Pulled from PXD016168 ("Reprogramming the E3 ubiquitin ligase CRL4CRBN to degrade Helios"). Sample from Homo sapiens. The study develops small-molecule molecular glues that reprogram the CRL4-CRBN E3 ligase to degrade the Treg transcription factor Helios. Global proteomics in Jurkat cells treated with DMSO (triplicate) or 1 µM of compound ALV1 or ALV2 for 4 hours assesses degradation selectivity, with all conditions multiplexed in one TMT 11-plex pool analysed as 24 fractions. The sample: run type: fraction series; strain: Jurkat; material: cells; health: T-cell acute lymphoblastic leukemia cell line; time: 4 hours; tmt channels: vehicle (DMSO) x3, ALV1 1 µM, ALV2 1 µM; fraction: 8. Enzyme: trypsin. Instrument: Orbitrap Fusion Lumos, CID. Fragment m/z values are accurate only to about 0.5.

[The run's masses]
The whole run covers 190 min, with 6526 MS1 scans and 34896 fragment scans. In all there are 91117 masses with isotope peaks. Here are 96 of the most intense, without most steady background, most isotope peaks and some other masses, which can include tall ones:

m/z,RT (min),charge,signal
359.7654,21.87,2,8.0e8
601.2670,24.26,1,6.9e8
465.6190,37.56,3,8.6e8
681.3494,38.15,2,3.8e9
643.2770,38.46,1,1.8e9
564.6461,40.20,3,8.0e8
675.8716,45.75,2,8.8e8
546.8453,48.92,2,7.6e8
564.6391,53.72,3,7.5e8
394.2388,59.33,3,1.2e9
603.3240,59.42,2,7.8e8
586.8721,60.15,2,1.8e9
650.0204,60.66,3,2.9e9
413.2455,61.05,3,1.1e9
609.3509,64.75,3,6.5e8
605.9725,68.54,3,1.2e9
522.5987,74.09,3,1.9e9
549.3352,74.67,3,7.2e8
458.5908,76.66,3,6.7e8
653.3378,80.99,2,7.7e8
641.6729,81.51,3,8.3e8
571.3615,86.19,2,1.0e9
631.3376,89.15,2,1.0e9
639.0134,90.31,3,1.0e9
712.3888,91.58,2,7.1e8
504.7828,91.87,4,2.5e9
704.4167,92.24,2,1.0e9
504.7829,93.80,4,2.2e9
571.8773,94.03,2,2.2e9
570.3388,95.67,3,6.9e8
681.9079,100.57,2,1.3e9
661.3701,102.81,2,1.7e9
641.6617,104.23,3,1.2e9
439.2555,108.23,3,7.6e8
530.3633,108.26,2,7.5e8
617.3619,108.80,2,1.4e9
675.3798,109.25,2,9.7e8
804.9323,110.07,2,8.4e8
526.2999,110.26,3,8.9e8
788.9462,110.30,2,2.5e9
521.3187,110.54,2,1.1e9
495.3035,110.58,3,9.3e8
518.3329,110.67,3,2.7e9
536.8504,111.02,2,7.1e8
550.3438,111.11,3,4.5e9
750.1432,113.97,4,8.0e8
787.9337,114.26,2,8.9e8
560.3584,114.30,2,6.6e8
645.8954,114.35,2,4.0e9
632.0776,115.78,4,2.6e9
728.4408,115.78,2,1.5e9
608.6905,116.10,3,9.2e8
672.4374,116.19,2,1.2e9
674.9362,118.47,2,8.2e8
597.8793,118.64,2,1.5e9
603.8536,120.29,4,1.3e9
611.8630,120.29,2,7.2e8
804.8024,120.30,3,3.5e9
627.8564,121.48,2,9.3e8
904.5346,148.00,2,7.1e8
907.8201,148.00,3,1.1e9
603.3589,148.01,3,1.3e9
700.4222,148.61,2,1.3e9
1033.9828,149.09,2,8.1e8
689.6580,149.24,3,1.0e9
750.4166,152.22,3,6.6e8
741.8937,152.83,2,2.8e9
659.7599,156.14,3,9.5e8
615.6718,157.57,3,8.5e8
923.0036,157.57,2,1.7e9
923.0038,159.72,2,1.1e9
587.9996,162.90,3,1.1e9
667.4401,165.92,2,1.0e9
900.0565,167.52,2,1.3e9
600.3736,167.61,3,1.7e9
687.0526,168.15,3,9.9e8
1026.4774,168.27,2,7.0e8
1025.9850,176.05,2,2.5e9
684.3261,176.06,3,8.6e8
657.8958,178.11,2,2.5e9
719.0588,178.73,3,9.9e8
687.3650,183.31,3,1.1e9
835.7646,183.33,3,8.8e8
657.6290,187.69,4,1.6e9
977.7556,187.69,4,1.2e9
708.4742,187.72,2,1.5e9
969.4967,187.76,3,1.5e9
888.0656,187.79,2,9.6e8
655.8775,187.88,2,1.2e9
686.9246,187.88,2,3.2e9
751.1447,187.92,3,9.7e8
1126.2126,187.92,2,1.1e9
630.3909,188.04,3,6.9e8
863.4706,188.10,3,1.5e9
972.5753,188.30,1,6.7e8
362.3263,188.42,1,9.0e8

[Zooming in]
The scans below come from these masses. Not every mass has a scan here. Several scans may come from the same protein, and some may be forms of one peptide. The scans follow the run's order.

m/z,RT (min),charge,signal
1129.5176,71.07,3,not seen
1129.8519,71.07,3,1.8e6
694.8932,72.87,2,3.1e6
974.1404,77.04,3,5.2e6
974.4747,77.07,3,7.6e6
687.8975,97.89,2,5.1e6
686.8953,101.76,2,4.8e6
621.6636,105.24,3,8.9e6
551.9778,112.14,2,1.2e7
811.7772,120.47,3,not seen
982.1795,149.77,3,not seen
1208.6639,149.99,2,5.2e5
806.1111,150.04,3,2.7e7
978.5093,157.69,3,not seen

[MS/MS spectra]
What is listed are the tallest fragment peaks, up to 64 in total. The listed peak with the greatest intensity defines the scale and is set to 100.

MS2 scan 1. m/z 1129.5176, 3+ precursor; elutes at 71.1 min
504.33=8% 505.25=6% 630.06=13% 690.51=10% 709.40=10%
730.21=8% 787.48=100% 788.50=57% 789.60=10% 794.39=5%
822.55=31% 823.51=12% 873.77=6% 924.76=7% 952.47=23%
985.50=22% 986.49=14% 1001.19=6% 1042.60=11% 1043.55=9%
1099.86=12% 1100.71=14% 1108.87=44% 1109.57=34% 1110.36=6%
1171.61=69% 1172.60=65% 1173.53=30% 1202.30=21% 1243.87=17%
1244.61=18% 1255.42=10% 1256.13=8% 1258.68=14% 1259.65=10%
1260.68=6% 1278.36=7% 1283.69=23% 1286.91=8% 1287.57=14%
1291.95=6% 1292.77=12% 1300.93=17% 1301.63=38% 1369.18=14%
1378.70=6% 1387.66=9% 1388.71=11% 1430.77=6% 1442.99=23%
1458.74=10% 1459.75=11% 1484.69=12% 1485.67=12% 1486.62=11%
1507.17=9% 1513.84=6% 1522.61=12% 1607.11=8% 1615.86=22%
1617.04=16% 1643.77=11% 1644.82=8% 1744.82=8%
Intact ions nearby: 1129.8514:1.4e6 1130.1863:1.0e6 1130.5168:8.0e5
Matched peaks:
mz,ion
504.33,y2 +QK(+229.16)
690.51,y4 +GE
787.48,y5 +P
924.76,y6 +H
1258.68,y9 +SSC(+57.02)
630.06,y9++
1387.66,y10 +E
1458.74,y11 +A
1643.77,y13 +GQ
1744.82,y14 +T
709.40,b4
985.50,b6 +LY
1042.60,b7 +G
1484.69,b11
1300.93,b22++
1108.87,y19++ or b19++
1171.61,y8 or b8
788.50,y5 iso1
986.49,b6 iso1
1043.55,b7 iso1
1259.65,y9 iso1
1459.75,y11 iso1
1485.67,b11 iso1
1644.82,y13 iso1
Peptide call: (+229.16)-DC(+57.02)FGLYGEPSEGTTGQAESSC(+57.02)HPGEQK(+229.16)
Confidence in the match: firm, 99%
Protein: Nuclear receptor coactivator 2 (NCOA2, Q15596)

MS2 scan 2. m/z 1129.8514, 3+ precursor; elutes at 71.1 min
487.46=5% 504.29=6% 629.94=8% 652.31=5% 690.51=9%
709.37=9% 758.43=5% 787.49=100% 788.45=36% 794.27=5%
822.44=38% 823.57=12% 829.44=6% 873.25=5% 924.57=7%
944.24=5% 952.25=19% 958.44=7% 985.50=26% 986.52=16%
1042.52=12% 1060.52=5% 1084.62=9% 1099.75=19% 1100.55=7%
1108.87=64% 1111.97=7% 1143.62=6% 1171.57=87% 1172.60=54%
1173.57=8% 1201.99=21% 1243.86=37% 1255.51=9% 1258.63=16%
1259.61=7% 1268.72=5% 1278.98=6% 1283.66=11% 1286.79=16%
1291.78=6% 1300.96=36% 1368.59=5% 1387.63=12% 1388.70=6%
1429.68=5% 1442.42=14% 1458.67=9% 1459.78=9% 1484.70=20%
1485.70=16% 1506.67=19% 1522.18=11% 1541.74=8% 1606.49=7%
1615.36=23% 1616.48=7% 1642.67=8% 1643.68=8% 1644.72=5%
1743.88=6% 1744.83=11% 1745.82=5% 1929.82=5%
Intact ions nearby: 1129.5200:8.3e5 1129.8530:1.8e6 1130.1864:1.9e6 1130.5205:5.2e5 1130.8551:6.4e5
Compared with scan 1, the neutral mass is about 1.00 Da heavier. Recurring here: that scan's b22++, y2, y4, y5, y6, y9, y10 and y11.
Matched peaks:
mz,ion
504.29,y2 +QK(+229.16)
690.51,y4 +GE
787.49,y5 +P
924.57,y6 +H
1084.62,y7 +C(+57.02)
1258.63,y9 +SS
1387.63,y10 +E
1458.67,y11 +A
952.25,y16++
1060.52,y18++ +SE
1201.99,y21++ +GEP
1283.66,y22++ +Y
1368.59,y24++ +GL
1442.42,y25++ +F
1522.18,y26++ +C(+57.02)
652.31,b3 +(+229.16)-DC(+57.02)F
709.37,b4 +G
822.44,b5 +L
985.50,b6 +Y
1042.52,b7 +G
1268.72,b9 +EP
1484.70,b11 +SE
1541.74,b12 +G
1642.67,b13 +T
1743.88,b14 +T
1929.82,b16 +GQ(+0.98)
1300.96,b22++
1506.67,b26++
1108.87,b19++ or y19++
1171.57,y8 or b8
788.45,y5 iso1
823.57,b5 iso1
986.52,b6 iso1
1259.61,y9 iso1
1388.70,y10 iso1
1459.78,y11 iso1
1485.70,b11 iso1
1643.68,b13 iso1
Peptide call: (+229.16)-DC(+57.02)FGLYGEPSEGTTGQ(+0.98)AESSC(+57.02)HPGEQK(+229.16)
Confidence in the match: good, 90%
Protein: Nuclear receptor coactivator 2 (NCOA2, Q15596)

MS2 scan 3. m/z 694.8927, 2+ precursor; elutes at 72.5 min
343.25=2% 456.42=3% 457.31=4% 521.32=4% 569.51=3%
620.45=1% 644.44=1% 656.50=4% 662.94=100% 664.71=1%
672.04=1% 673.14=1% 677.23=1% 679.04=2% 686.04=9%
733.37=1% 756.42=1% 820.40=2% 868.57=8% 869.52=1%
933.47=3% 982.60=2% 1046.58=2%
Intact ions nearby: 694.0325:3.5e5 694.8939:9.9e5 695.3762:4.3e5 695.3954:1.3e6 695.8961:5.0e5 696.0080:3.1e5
Matched peaks:
mz,ion
521.32,y4
820.40,y7 +SPD
933.47,y8 +L
1046.58,y9 +I
343.25,b1 +(+229.16)-L
456.42,b2 +I
569.51,b3 +L
656.50,b4 +S
868.57,b6 +PD
686.04,parent-H2O++
869.52,b6 iso1
Peptide call: (+229.16)-LILSPDM(+15.99)QAR
Confidence in the match: firm, 99%
Protein: Helicase SRCAP (SRCAP, Q6ZRS2)

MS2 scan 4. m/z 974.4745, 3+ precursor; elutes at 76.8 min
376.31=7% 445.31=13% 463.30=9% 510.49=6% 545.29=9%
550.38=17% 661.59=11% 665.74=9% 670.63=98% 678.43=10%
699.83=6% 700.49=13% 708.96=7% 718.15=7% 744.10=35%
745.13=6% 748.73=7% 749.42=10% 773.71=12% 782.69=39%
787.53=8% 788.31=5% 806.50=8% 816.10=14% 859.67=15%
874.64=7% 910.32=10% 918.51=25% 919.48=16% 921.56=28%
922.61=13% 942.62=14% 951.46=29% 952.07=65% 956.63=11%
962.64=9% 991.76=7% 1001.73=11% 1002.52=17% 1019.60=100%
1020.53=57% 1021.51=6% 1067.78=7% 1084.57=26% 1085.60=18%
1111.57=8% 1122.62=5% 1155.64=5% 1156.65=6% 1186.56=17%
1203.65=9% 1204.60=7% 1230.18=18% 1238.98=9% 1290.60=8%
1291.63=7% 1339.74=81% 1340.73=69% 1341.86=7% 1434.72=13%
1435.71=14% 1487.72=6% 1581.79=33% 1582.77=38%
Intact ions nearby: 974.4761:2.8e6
Matched peaks:
mz,ion
376.31,y1 +K(+229.16)
463.30,y2 +S
550.38,y3 +S
678.43,y4 +Q
806.50,y5 +Q
921.56,y6 +D
1084.57,y7 +Y
1155.64,y8 +A
1339.74,y10 +PS
670.63,y10++
744.10,y11++ +F
816.10,y13++ +GS
859.67,y14++ +S
951.46,y16++ +PS
1067.78,y18++ +MT
1238.98,y22++
445.31,b2 +(+229.16)-QS
700.49,b5 +PGT
918.51,b7 +SM
1019.60,b8 +T
510.49,b8++
1203.65,b10 +PS
1290.60,b11 +S
1434.72,b13 +GS
718.15,b13++
1581.79,b14 +F
942.62,y16-H2O++
708.96,b13-H2O++
782.69,b14-H2O++
874.64,b16-H2O++
787.53,y12++ or b6
919.48,b7 iso1
922.61,y6 iso1
1020.53,b8 iso1
1085.60,y7 iso1
1204.60,b10 iso1
1291.63,b11 iso1
1340.73,y10 iso1
1435.71,b13 iso1
1582.77,b14 iso1
Peptide call: (+229.16)-QSPGTSMTPSSGSFPSAYDQQSSK(+229.16) picked at isotope +1
Confidence in the match: firm, 98%
Protein: Phosphorylase b kinase regulatory subunit alpha, skeletal muscle isoform (PHKA1, P46020)

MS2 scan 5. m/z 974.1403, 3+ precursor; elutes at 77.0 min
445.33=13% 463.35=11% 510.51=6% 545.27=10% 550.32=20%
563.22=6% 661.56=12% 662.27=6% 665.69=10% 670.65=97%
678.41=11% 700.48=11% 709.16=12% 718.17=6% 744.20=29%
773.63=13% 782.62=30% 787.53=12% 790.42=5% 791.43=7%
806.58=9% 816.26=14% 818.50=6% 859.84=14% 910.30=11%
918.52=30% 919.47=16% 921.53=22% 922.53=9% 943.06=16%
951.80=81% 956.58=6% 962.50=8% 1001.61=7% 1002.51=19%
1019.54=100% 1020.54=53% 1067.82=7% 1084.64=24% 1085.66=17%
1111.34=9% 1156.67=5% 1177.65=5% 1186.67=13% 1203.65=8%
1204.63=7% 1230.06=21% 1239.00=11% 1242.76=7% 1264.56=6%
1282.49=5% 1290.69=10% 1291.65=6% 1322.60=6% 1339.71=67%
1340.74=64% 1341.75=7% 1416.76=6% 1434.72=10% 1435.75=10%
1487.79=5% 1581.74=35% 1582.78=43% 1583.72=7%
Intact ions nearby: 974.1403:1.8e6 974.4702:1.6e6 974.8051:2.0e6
Matched peaks:
mz,ion
463.35,y2 +SK(+229.16)
550.32,y3 +S
678.41,y4 +Q
806.58,y5 +Q
921.53,y6 +D
1084.64,y7 +Y
1242.76,y9 +SA
1339.71,y10 +P
670.65,y10++
744.20,y11++ +F
816.26,y13++ +GS
859.84,y14++ +S
951.80,y16++ +PS
1067.82,y18++ +MT
1111.34,y19++ +S
1239.00,y22++ +PGT
1282.49,y23++ +S
445.33,b2 +(+229.16)-QS
700.48,b5 +PGT
918.52,b7 +SM
1019.54,b8 +T
1203.65,b10 +PS
1290.69,b11 +S
1434.72,b13 +GS
718.17,b13++
1581.74,b14 +F
791.43,b14++
1322.60,y10-NH3
1001.61,b8-H2O
1416.76,b13-H2O
709.16,b13-H2O++
782.62,b14-H2O++
787.53,b6 or y12++
919.47,b7 iso1
922.53,y6 iso1
1020.54,b8 iso1
1085.66,y7 iso1
1204.63,b10 iso1
1291.65,b11 iso1
1340.74,y10 iso1
1435.75,b13 iso1
1582.78,b14 iso1
Peptide call: (+229.16)-QSPGTSMTPSSGSFPSAYDQQSSK(+229.16)
Confidence in the match: firm, 99%
Protein: Phosphorylase b kinase regulatory subunit alpha, skeletal muscle isoform (PHKA1, P46020)

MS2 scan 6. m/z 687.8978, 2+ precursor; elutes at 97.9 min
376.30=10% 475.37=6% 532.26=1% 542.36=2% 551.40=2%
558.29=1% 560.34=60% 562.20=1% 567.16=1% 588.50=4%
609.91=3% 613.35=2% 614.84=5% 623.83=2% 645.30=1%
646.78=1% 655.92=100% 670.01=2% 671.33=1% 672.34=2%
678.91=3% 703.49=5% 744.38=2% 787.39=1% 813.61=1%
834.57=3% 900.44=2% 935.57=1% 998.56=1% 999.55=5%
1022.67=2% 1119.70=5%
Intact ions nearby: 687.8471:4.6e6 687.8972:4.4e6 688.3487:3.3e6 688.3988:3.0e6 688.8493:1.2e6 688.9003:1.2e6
Matched peaks:
mz,ion
376.30,y1 +K(+229.16)
475.37,y2 +V
588.50,y3 +L
703.49,y4 +D
834.57,y5 +M
1119.70,y8 +PST
560.34,y8++
609.91,y9++ +V
672.34,b7
787.39,b8 +D
900.44,b9 +L
999.55,b10 +V
551.40,y8-H2O++
678.91,parent-H2O++
Peptide call: VGVPSTMDLVK(+229.16)
Confidence in the match: firm, 99%
Protein: ATP-dependent RNA helicase DDX50 (DDX50, Q9BQ39)

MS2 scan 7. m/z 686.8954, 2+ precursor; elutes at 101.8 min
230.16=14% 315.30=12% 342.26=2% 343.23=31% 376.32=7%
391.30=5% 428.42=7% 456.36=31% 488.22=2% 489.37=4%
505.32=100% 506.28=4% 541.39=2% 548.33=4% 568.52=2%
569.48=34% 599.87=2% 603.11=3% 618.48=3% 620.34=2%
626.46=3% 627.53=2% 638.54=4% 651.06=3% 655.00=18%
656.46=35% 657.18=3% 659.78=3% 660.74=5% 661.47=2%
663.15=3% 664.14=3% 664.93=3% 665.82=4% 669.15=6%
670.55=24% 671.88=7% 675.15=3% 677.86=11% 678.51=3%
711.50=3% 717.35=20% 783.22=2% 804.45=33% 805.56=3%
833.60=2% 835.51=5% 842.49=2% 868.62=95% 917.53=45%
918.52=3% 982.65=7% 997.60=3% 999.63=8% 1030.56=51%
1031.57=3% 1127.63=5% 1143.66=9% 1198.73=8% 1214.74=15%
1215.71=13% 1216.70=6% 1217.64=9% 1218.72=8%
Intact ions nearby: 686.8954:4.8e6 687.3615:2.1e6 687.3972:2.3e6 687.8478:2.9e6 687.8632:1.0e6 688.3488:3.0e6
Against scan 3, this peptide measures about 15.99 Da lighter. The peaks in common include that scan's b1, b2, b3, b4 and b6. Moved by the same mass: scan 3's y4 to 505.32, y7 to 804.45, y8 to 917.53, y9 to 1030.56.
Matched peaks:
mz,ion
505.32,y4
620.34,y5 +D
717.35,y6 +P
804.45,y7 +S
917.53,y8 +L
1030.56,y9 +I
343.23,b1 +(+229.16)-L
456.36,b2 +I
569.48,b3 +L
656.46,b4 +S
868.62,b6 +PD
999.63,b7 +M
1127.63,b8 +Q
1198.73,b9 +A
488.22,y4-NH3
638.54,b4-H2O
315.30,a1
428.42,a2
541.39,a3
677.86,parent-H2O++
506.28,y4 iso1
805.56,y7 iso1
918.52,y8 iso1
1031.57,y9 iso1
Peptide call: (+229.16)-LILSPDMQAR
Confidence in the match: firm, 99%
Protein: Helicase SRCAP (SRCAP, Q6ZRS2)

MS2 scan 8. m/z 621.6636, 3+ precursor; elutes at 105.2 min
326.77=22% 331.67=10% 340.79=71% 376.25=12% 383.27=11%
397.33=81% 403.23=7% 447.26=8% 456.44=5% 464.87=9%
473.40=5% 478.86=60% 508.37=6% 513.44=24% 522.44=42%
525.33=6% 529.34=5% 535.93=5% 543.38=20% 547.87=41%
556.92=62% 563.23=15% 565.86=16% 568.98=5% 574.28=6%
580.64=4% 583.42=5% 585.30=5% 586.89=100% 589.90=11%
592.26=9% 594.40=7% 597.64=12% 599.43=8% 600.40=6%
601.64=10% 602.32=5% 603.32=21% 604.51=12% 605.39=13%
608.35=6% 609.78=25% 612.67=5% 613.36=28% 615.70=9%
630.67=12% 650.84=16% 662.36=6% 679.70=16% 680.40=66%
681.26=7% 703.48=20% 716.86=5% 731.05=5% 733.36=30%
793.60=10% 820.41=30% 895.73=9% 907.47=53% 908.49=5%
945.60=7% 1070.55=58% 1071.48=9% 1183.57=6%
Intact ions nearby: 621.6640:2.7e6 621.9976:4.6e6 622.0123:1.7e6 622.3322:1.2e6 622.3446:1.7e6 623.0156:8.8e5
Matched peaks:
mz,ion
403.23,y3 +NNR
563.23,y4 +C(+57.02)
733.36,y6 +LG
820.41,y7 +S
907.47,y8 +S
1070.55,y9 +Y
535.93,y9++
1183.57,y10 +I
592.26,y10++
456.44,b2 +(+229.16)-IL
543.38,b3 +S
680.40,b4 +H
340.79,b4++
793.60,b5 +I
397.33,b5++
478.86,b6++ +Y
522.44,b7++ +S
565.86,b8++ +S
650.84,b10++ +LG
731.05,b11++ +C(+57.02)
602.32,y5-H2O
603.32,y5-NH3
583.42,y10-H2O++
525.33,b3-H2O
662.36,b4-H2O
513.44,b7-H2O++
556.92,b8-H2O++
613.36,b9-H2O++
615.70,parent-H2O+++
681.26,b4 iso1
908.49,y8 iso1
1071.48,y9 iso1
Peptide call: (+229.16)-ILSHIYSSLGC(+57.02)NNR
Confidence in the match: firm, 99%
Protein: Phosphorylase b kinase regulatory subunit alpha, skeletal muscle isoform (PHKA1, P46020)

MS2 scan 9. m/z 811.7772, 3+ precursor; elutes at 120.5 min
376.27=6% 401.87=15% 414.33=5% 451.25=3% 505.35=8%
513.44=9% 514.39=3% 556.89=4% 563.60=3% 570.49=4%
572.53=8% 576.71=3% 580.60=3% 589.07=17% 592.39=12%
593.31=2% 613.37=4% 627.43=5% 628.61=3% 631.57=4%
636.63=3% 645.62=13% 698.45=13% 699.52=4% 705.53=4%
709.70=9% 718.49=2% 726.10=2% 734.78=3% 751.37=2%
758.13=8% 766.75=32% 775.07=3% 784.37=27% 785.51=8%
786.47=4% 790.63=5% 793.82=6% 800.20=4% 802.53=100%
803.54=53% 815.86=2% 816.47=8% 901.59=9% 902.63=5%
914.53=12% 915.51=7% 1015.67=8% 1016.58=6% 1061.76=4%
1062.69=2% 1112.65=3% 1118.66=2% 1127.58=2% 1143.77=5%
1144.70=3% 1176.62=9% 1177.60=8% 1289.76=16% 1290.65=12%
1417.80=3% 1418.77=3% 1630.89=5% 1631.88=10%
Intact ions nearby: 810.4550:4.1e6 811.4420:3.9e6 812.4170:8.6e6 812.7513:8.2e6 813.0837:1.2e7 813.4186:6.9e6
Matched peaks:
mz,ion
376.27,y1 +K(+229.16)
505.35,y2 +E
592.39,y3 +S
705.53,y4 +L
802.53,y5 +P
401.87,y5++
901.59,y6 +V
1015.67,y7 +N
1143.77,y8 +Q
572.53,y8++
414.33,b2 +(+229.16)-AI
513.44,b3 +V
627.43,b4 +N
698.45,b5 +A
914.53,b7 +SE
1176.62,b9 +M(+15.99)D
589.07,b9++
1289.76,b10 +I
645.62,b10++
1417.80,b11 +Q
709.70,b11++
766.75,b12++ +N
1630.89,b13 +V
514.39,b3 iso1
593.31,y3 iso1
699.52,b5 iso1
803.54,y5 iso1
902.63,y6 iso1
915.51,b7 iso1
1016.58,y7 iso1
1144.70,y8 iso1
1177.60,b9 iso1
1290.65,b10 iso1
1418.77,b11 iso1
Peptide call: (+229.16)-AIVNASEM(+15.99)DIQNVPLSEK(+229.16) picked at isotope +1
Confidence in the match: firm, 98%
Protein: Protein Mis18-beta (OIP5, O43482)

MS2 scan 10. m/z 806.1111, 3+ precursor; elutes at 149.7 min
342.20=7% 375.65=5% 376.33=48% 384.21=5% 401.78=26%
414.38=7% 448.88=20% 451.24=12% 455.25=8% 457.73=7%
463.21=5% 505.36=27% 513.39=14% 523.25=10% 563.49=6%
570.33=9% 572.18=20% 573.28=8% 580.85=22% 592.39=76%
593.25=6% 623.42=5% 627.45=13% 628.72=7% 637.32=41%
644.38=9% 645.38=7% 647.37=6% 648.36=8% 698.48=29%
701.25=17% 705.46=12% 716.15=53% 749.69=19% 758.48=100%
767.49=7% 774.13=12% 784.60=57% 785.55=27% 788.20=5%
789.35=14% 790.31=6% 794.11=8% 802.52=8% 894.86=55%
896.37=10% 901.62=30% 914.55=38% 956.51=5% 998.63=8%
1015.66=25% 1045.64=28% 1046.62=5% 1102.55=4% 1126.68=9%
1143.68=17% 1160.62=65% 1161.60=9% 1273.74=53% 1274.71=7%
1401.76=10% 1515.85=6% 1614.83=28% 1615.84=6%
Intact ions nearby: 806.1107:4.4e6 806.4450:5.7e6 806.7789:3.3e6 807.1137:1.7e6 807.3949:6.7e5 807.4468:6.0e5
Matched peaks:
mz,ion
376.33,y1 +K(+229.16)
505.36,y2 +E
592.39,y3 +S
705.46,y4 +L
802.52,y5 +P
401.78,y5++
901.62,y6 +V
451.24,y6++
1015.66,y7 +N
1143.68,y8 +Q
414.38,b2 +(+229.16)-AI
513.39,b3 +V
627.45,b4 +N
698.48,b5 +A
914.55,b7 +SE
1045.64,b8 +M
1160.62,b9 +D
580.85,b9++
1273.74,b10 +I
637.32,b10++
1401.76,b11 +Q
701.25,b11++
1515.85,b12 +N
758.48,b12++
1614.83,b13 +V
956.51,b16++ +PLS
998.63,y7-NH3
1126.68,y8-NH3
767.49,b6-H2O
749.69,b12-H2O++
593.25,y3 iso1
1046.62,b8 iso1
1161.60,b9 iso1
1274.71,b10 iso1
1615.84,b13 iso1
Peptide call: (+229.16)-AIVNASEMDIQNVPLSEK(+229.16)
Confidence in the match: firm, 99%
Protein: Protein Mis18-beta (OIP5, O43482)

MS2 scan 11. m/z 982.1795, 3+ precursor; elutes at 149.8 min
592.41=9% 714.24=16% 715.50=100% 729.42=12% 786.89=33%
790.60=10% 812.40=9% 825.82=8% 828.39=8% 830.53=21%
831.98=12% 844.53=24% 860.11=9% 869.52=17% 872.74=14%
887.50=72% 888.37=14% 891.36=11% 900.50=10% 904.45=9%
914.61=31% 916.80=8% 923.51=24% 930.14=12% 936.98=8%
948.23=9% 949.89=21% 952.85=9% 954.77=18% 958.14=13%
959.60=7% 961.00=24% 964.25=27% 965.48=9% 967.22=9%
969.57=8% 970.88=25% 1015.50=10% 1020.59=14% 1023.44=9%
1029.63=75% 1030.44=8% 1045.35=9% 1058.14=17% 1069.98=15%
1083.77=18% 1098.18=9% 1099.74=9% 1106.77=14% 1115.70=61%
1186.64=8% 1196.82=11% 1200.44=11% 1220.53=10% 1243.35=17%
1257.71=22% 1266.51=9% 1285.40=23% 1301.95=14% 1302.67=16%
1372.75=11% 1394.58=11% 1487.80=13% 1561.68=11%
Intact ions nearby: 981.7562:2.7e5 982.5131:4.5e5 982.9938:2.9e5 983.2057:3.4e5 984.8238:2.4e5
Matched peaks:
mz,ion
715.50,y4
830.53,y5 +D
887.50,y6 +G
1099.74,y8 +LV
1257.71,y10 +GT
1372.75,y11 +D
1487.80,y12 +D
869.52,b6
729.42,b11++
786.89,b12++ +D
923.51,b15++ +DGT
1029.63,b17++ +LV
1058.14,b18++ +G
1115.70,b19++ +D
1285.40,b22++ +PLE
969.57,y7-NH3
914.61,b15-H2O++
1020.59,b17-H2O++
844.53,b13++ or y21+++
888.37,y6 iso1
Peptide call: (+229.16)-ALASC(+57.02)HSLM(+15.99)QLDDGTLVGDPLEK(+229.16)
Confidence in the match: firm, 99%
Protein: Endoplasmic reticulum transmembrane helix translocase (ATP13A1, Q9HD20)

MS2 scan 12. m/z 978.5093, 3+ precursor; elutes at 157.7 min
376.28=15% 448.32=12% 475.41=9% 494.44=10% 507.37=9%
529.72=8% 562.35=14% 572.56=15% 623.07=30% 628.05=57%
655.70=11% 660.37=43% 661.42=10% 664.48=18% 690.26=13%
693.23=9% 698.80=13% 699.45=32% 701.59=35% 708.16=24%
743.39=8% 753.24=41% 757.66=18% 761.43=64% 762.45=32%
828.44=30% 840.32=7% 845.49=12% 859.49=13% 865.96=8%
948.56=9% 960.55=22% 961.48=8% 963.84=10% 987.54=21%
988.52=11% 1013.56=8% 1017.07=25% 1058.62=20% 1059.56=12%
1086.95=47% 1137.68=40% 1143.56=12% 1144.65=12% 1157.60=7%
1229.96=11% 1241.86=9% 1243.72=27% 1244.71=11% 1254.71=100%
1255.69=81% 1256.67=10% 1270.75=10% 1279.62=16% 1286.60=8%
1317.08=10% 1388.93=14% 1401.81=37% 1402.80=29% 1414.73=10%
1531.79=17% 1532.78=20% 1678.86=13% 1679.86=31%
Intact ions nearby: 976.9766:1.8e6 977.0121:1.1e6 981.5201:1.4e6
Matched peaks:
mz,ion
376.28,y1 +K(+229.16)
475.41,y2 +V
562.35,y3 +S
699.45,y4 +H
859.49,y5 +C(+57.02)
987.54,y7 +GA
494.44,y7++
1058.62,y8 +A
1157.60,y9 +V
1254.71,y10 +P
628.05,y10++
1401.81,y11 +F
701.59,y11++
1086.95,y19++
1317.08,y23++
448.32,b2 +(+229.16)-AF
660.37,b4 +PD
761.43,b5 +T
1143.56,b9
572.56,b9++
623.07,b10++ +T
1531.79,b13 +TSV
1678.86,b14 +F
1229.96,b22++
743.39,b5-H2O
1414.73,b12-H2O
661.42,b4 iso1
762.45,b5 iso1
988.52,y7 iso1
1059.56,y8 iso1
1255.69,y10 iso1
1402.80,y11 iso1
1532.78,b13 iso1
Peptide call: (+229.16)-AFPDTPPGMTTSVFPVAGAC(+57.02)HSVK(+229.16) picked at isotope +1
Confidence in the match: firm, 99%
Protein: Zinc finger protein 324A (ZNF324, O75467)

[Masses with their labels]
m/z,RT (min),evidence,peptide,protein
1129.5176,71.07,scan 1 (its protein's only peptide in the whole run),(+229.16)-DC(+57.02)FGLYGEPSEGTTGQAESSC(+57.02)HPGEQK(+229.16),NCOA2 (rests on one peptide)
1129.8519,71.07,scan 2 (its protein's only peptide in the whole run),(+229.16)-DC(+57.02)FGLYGEPSEGTTGQ(+0.98)AESSC(+57.02)HPGEQK(+229.16),NCOA2 (rests on one peptide)
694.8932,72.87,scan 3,(+229.16)-LILSPDM(+15.99)QAR,SRCAP
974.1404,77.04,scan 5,(+229.16)-QSPGTSMTPSSGSFPSAYDQQSSK(+229.16),PHKA1
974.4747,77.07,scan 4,(+229.16)-QSPGTSMTPSSGSFPSAYDQQSSK(+229.16) picked at isotope +1,PHKA1
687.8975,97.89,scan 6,VGVPSTMDLVK(+229.16),DDX50
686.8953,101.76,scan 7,(+229.16)-LILSPDMQAR,SRCAP
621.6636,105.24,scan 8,(+229.16)-ILSHIYSSLGC(+57.02)NNR,PHKA1
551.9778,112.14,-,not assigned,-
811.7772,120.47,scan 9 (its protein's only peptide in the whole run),(+229.16)-AIVNASEM(+15.99)DIQNVPLSEK(+229.16) picked at isotope +1,OIP5 (rests on one peptide)
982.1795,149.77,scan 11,(+229.16)-ALASC(+57.02)HSLM(+15.99)QLDDGTLVGDPLEK(+229.16),ATP13A1
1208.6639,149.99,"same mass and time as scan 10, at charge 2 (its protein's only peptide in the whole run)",(+229.16)-AIVNASEMDIQNVPLSEK(+229.16),OIP5 (rests on one peptide)
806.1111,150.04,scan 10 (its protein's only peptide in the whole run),(+229.16)-AIVNASEMDIQNVPLSEK(+229.16),OIP5 (rests on one peptide)
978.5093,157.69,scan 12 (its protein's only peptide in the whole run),(+229.16)-AFPDTPPGMTTSVFPVAGAC(+57.02)HSVK(+229.16) picked at isotope +1,ZNF324 (rests on one peptide)

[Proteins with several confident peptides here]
- Scans 4, 5 and 8: 2 peptides of Phosphorylase b kinase regulatory subunit alpha, skeletal muscle isoform (PHKA1, P46020). These scans cover residues 478-491 and 1024-1047 of its 1223 residues.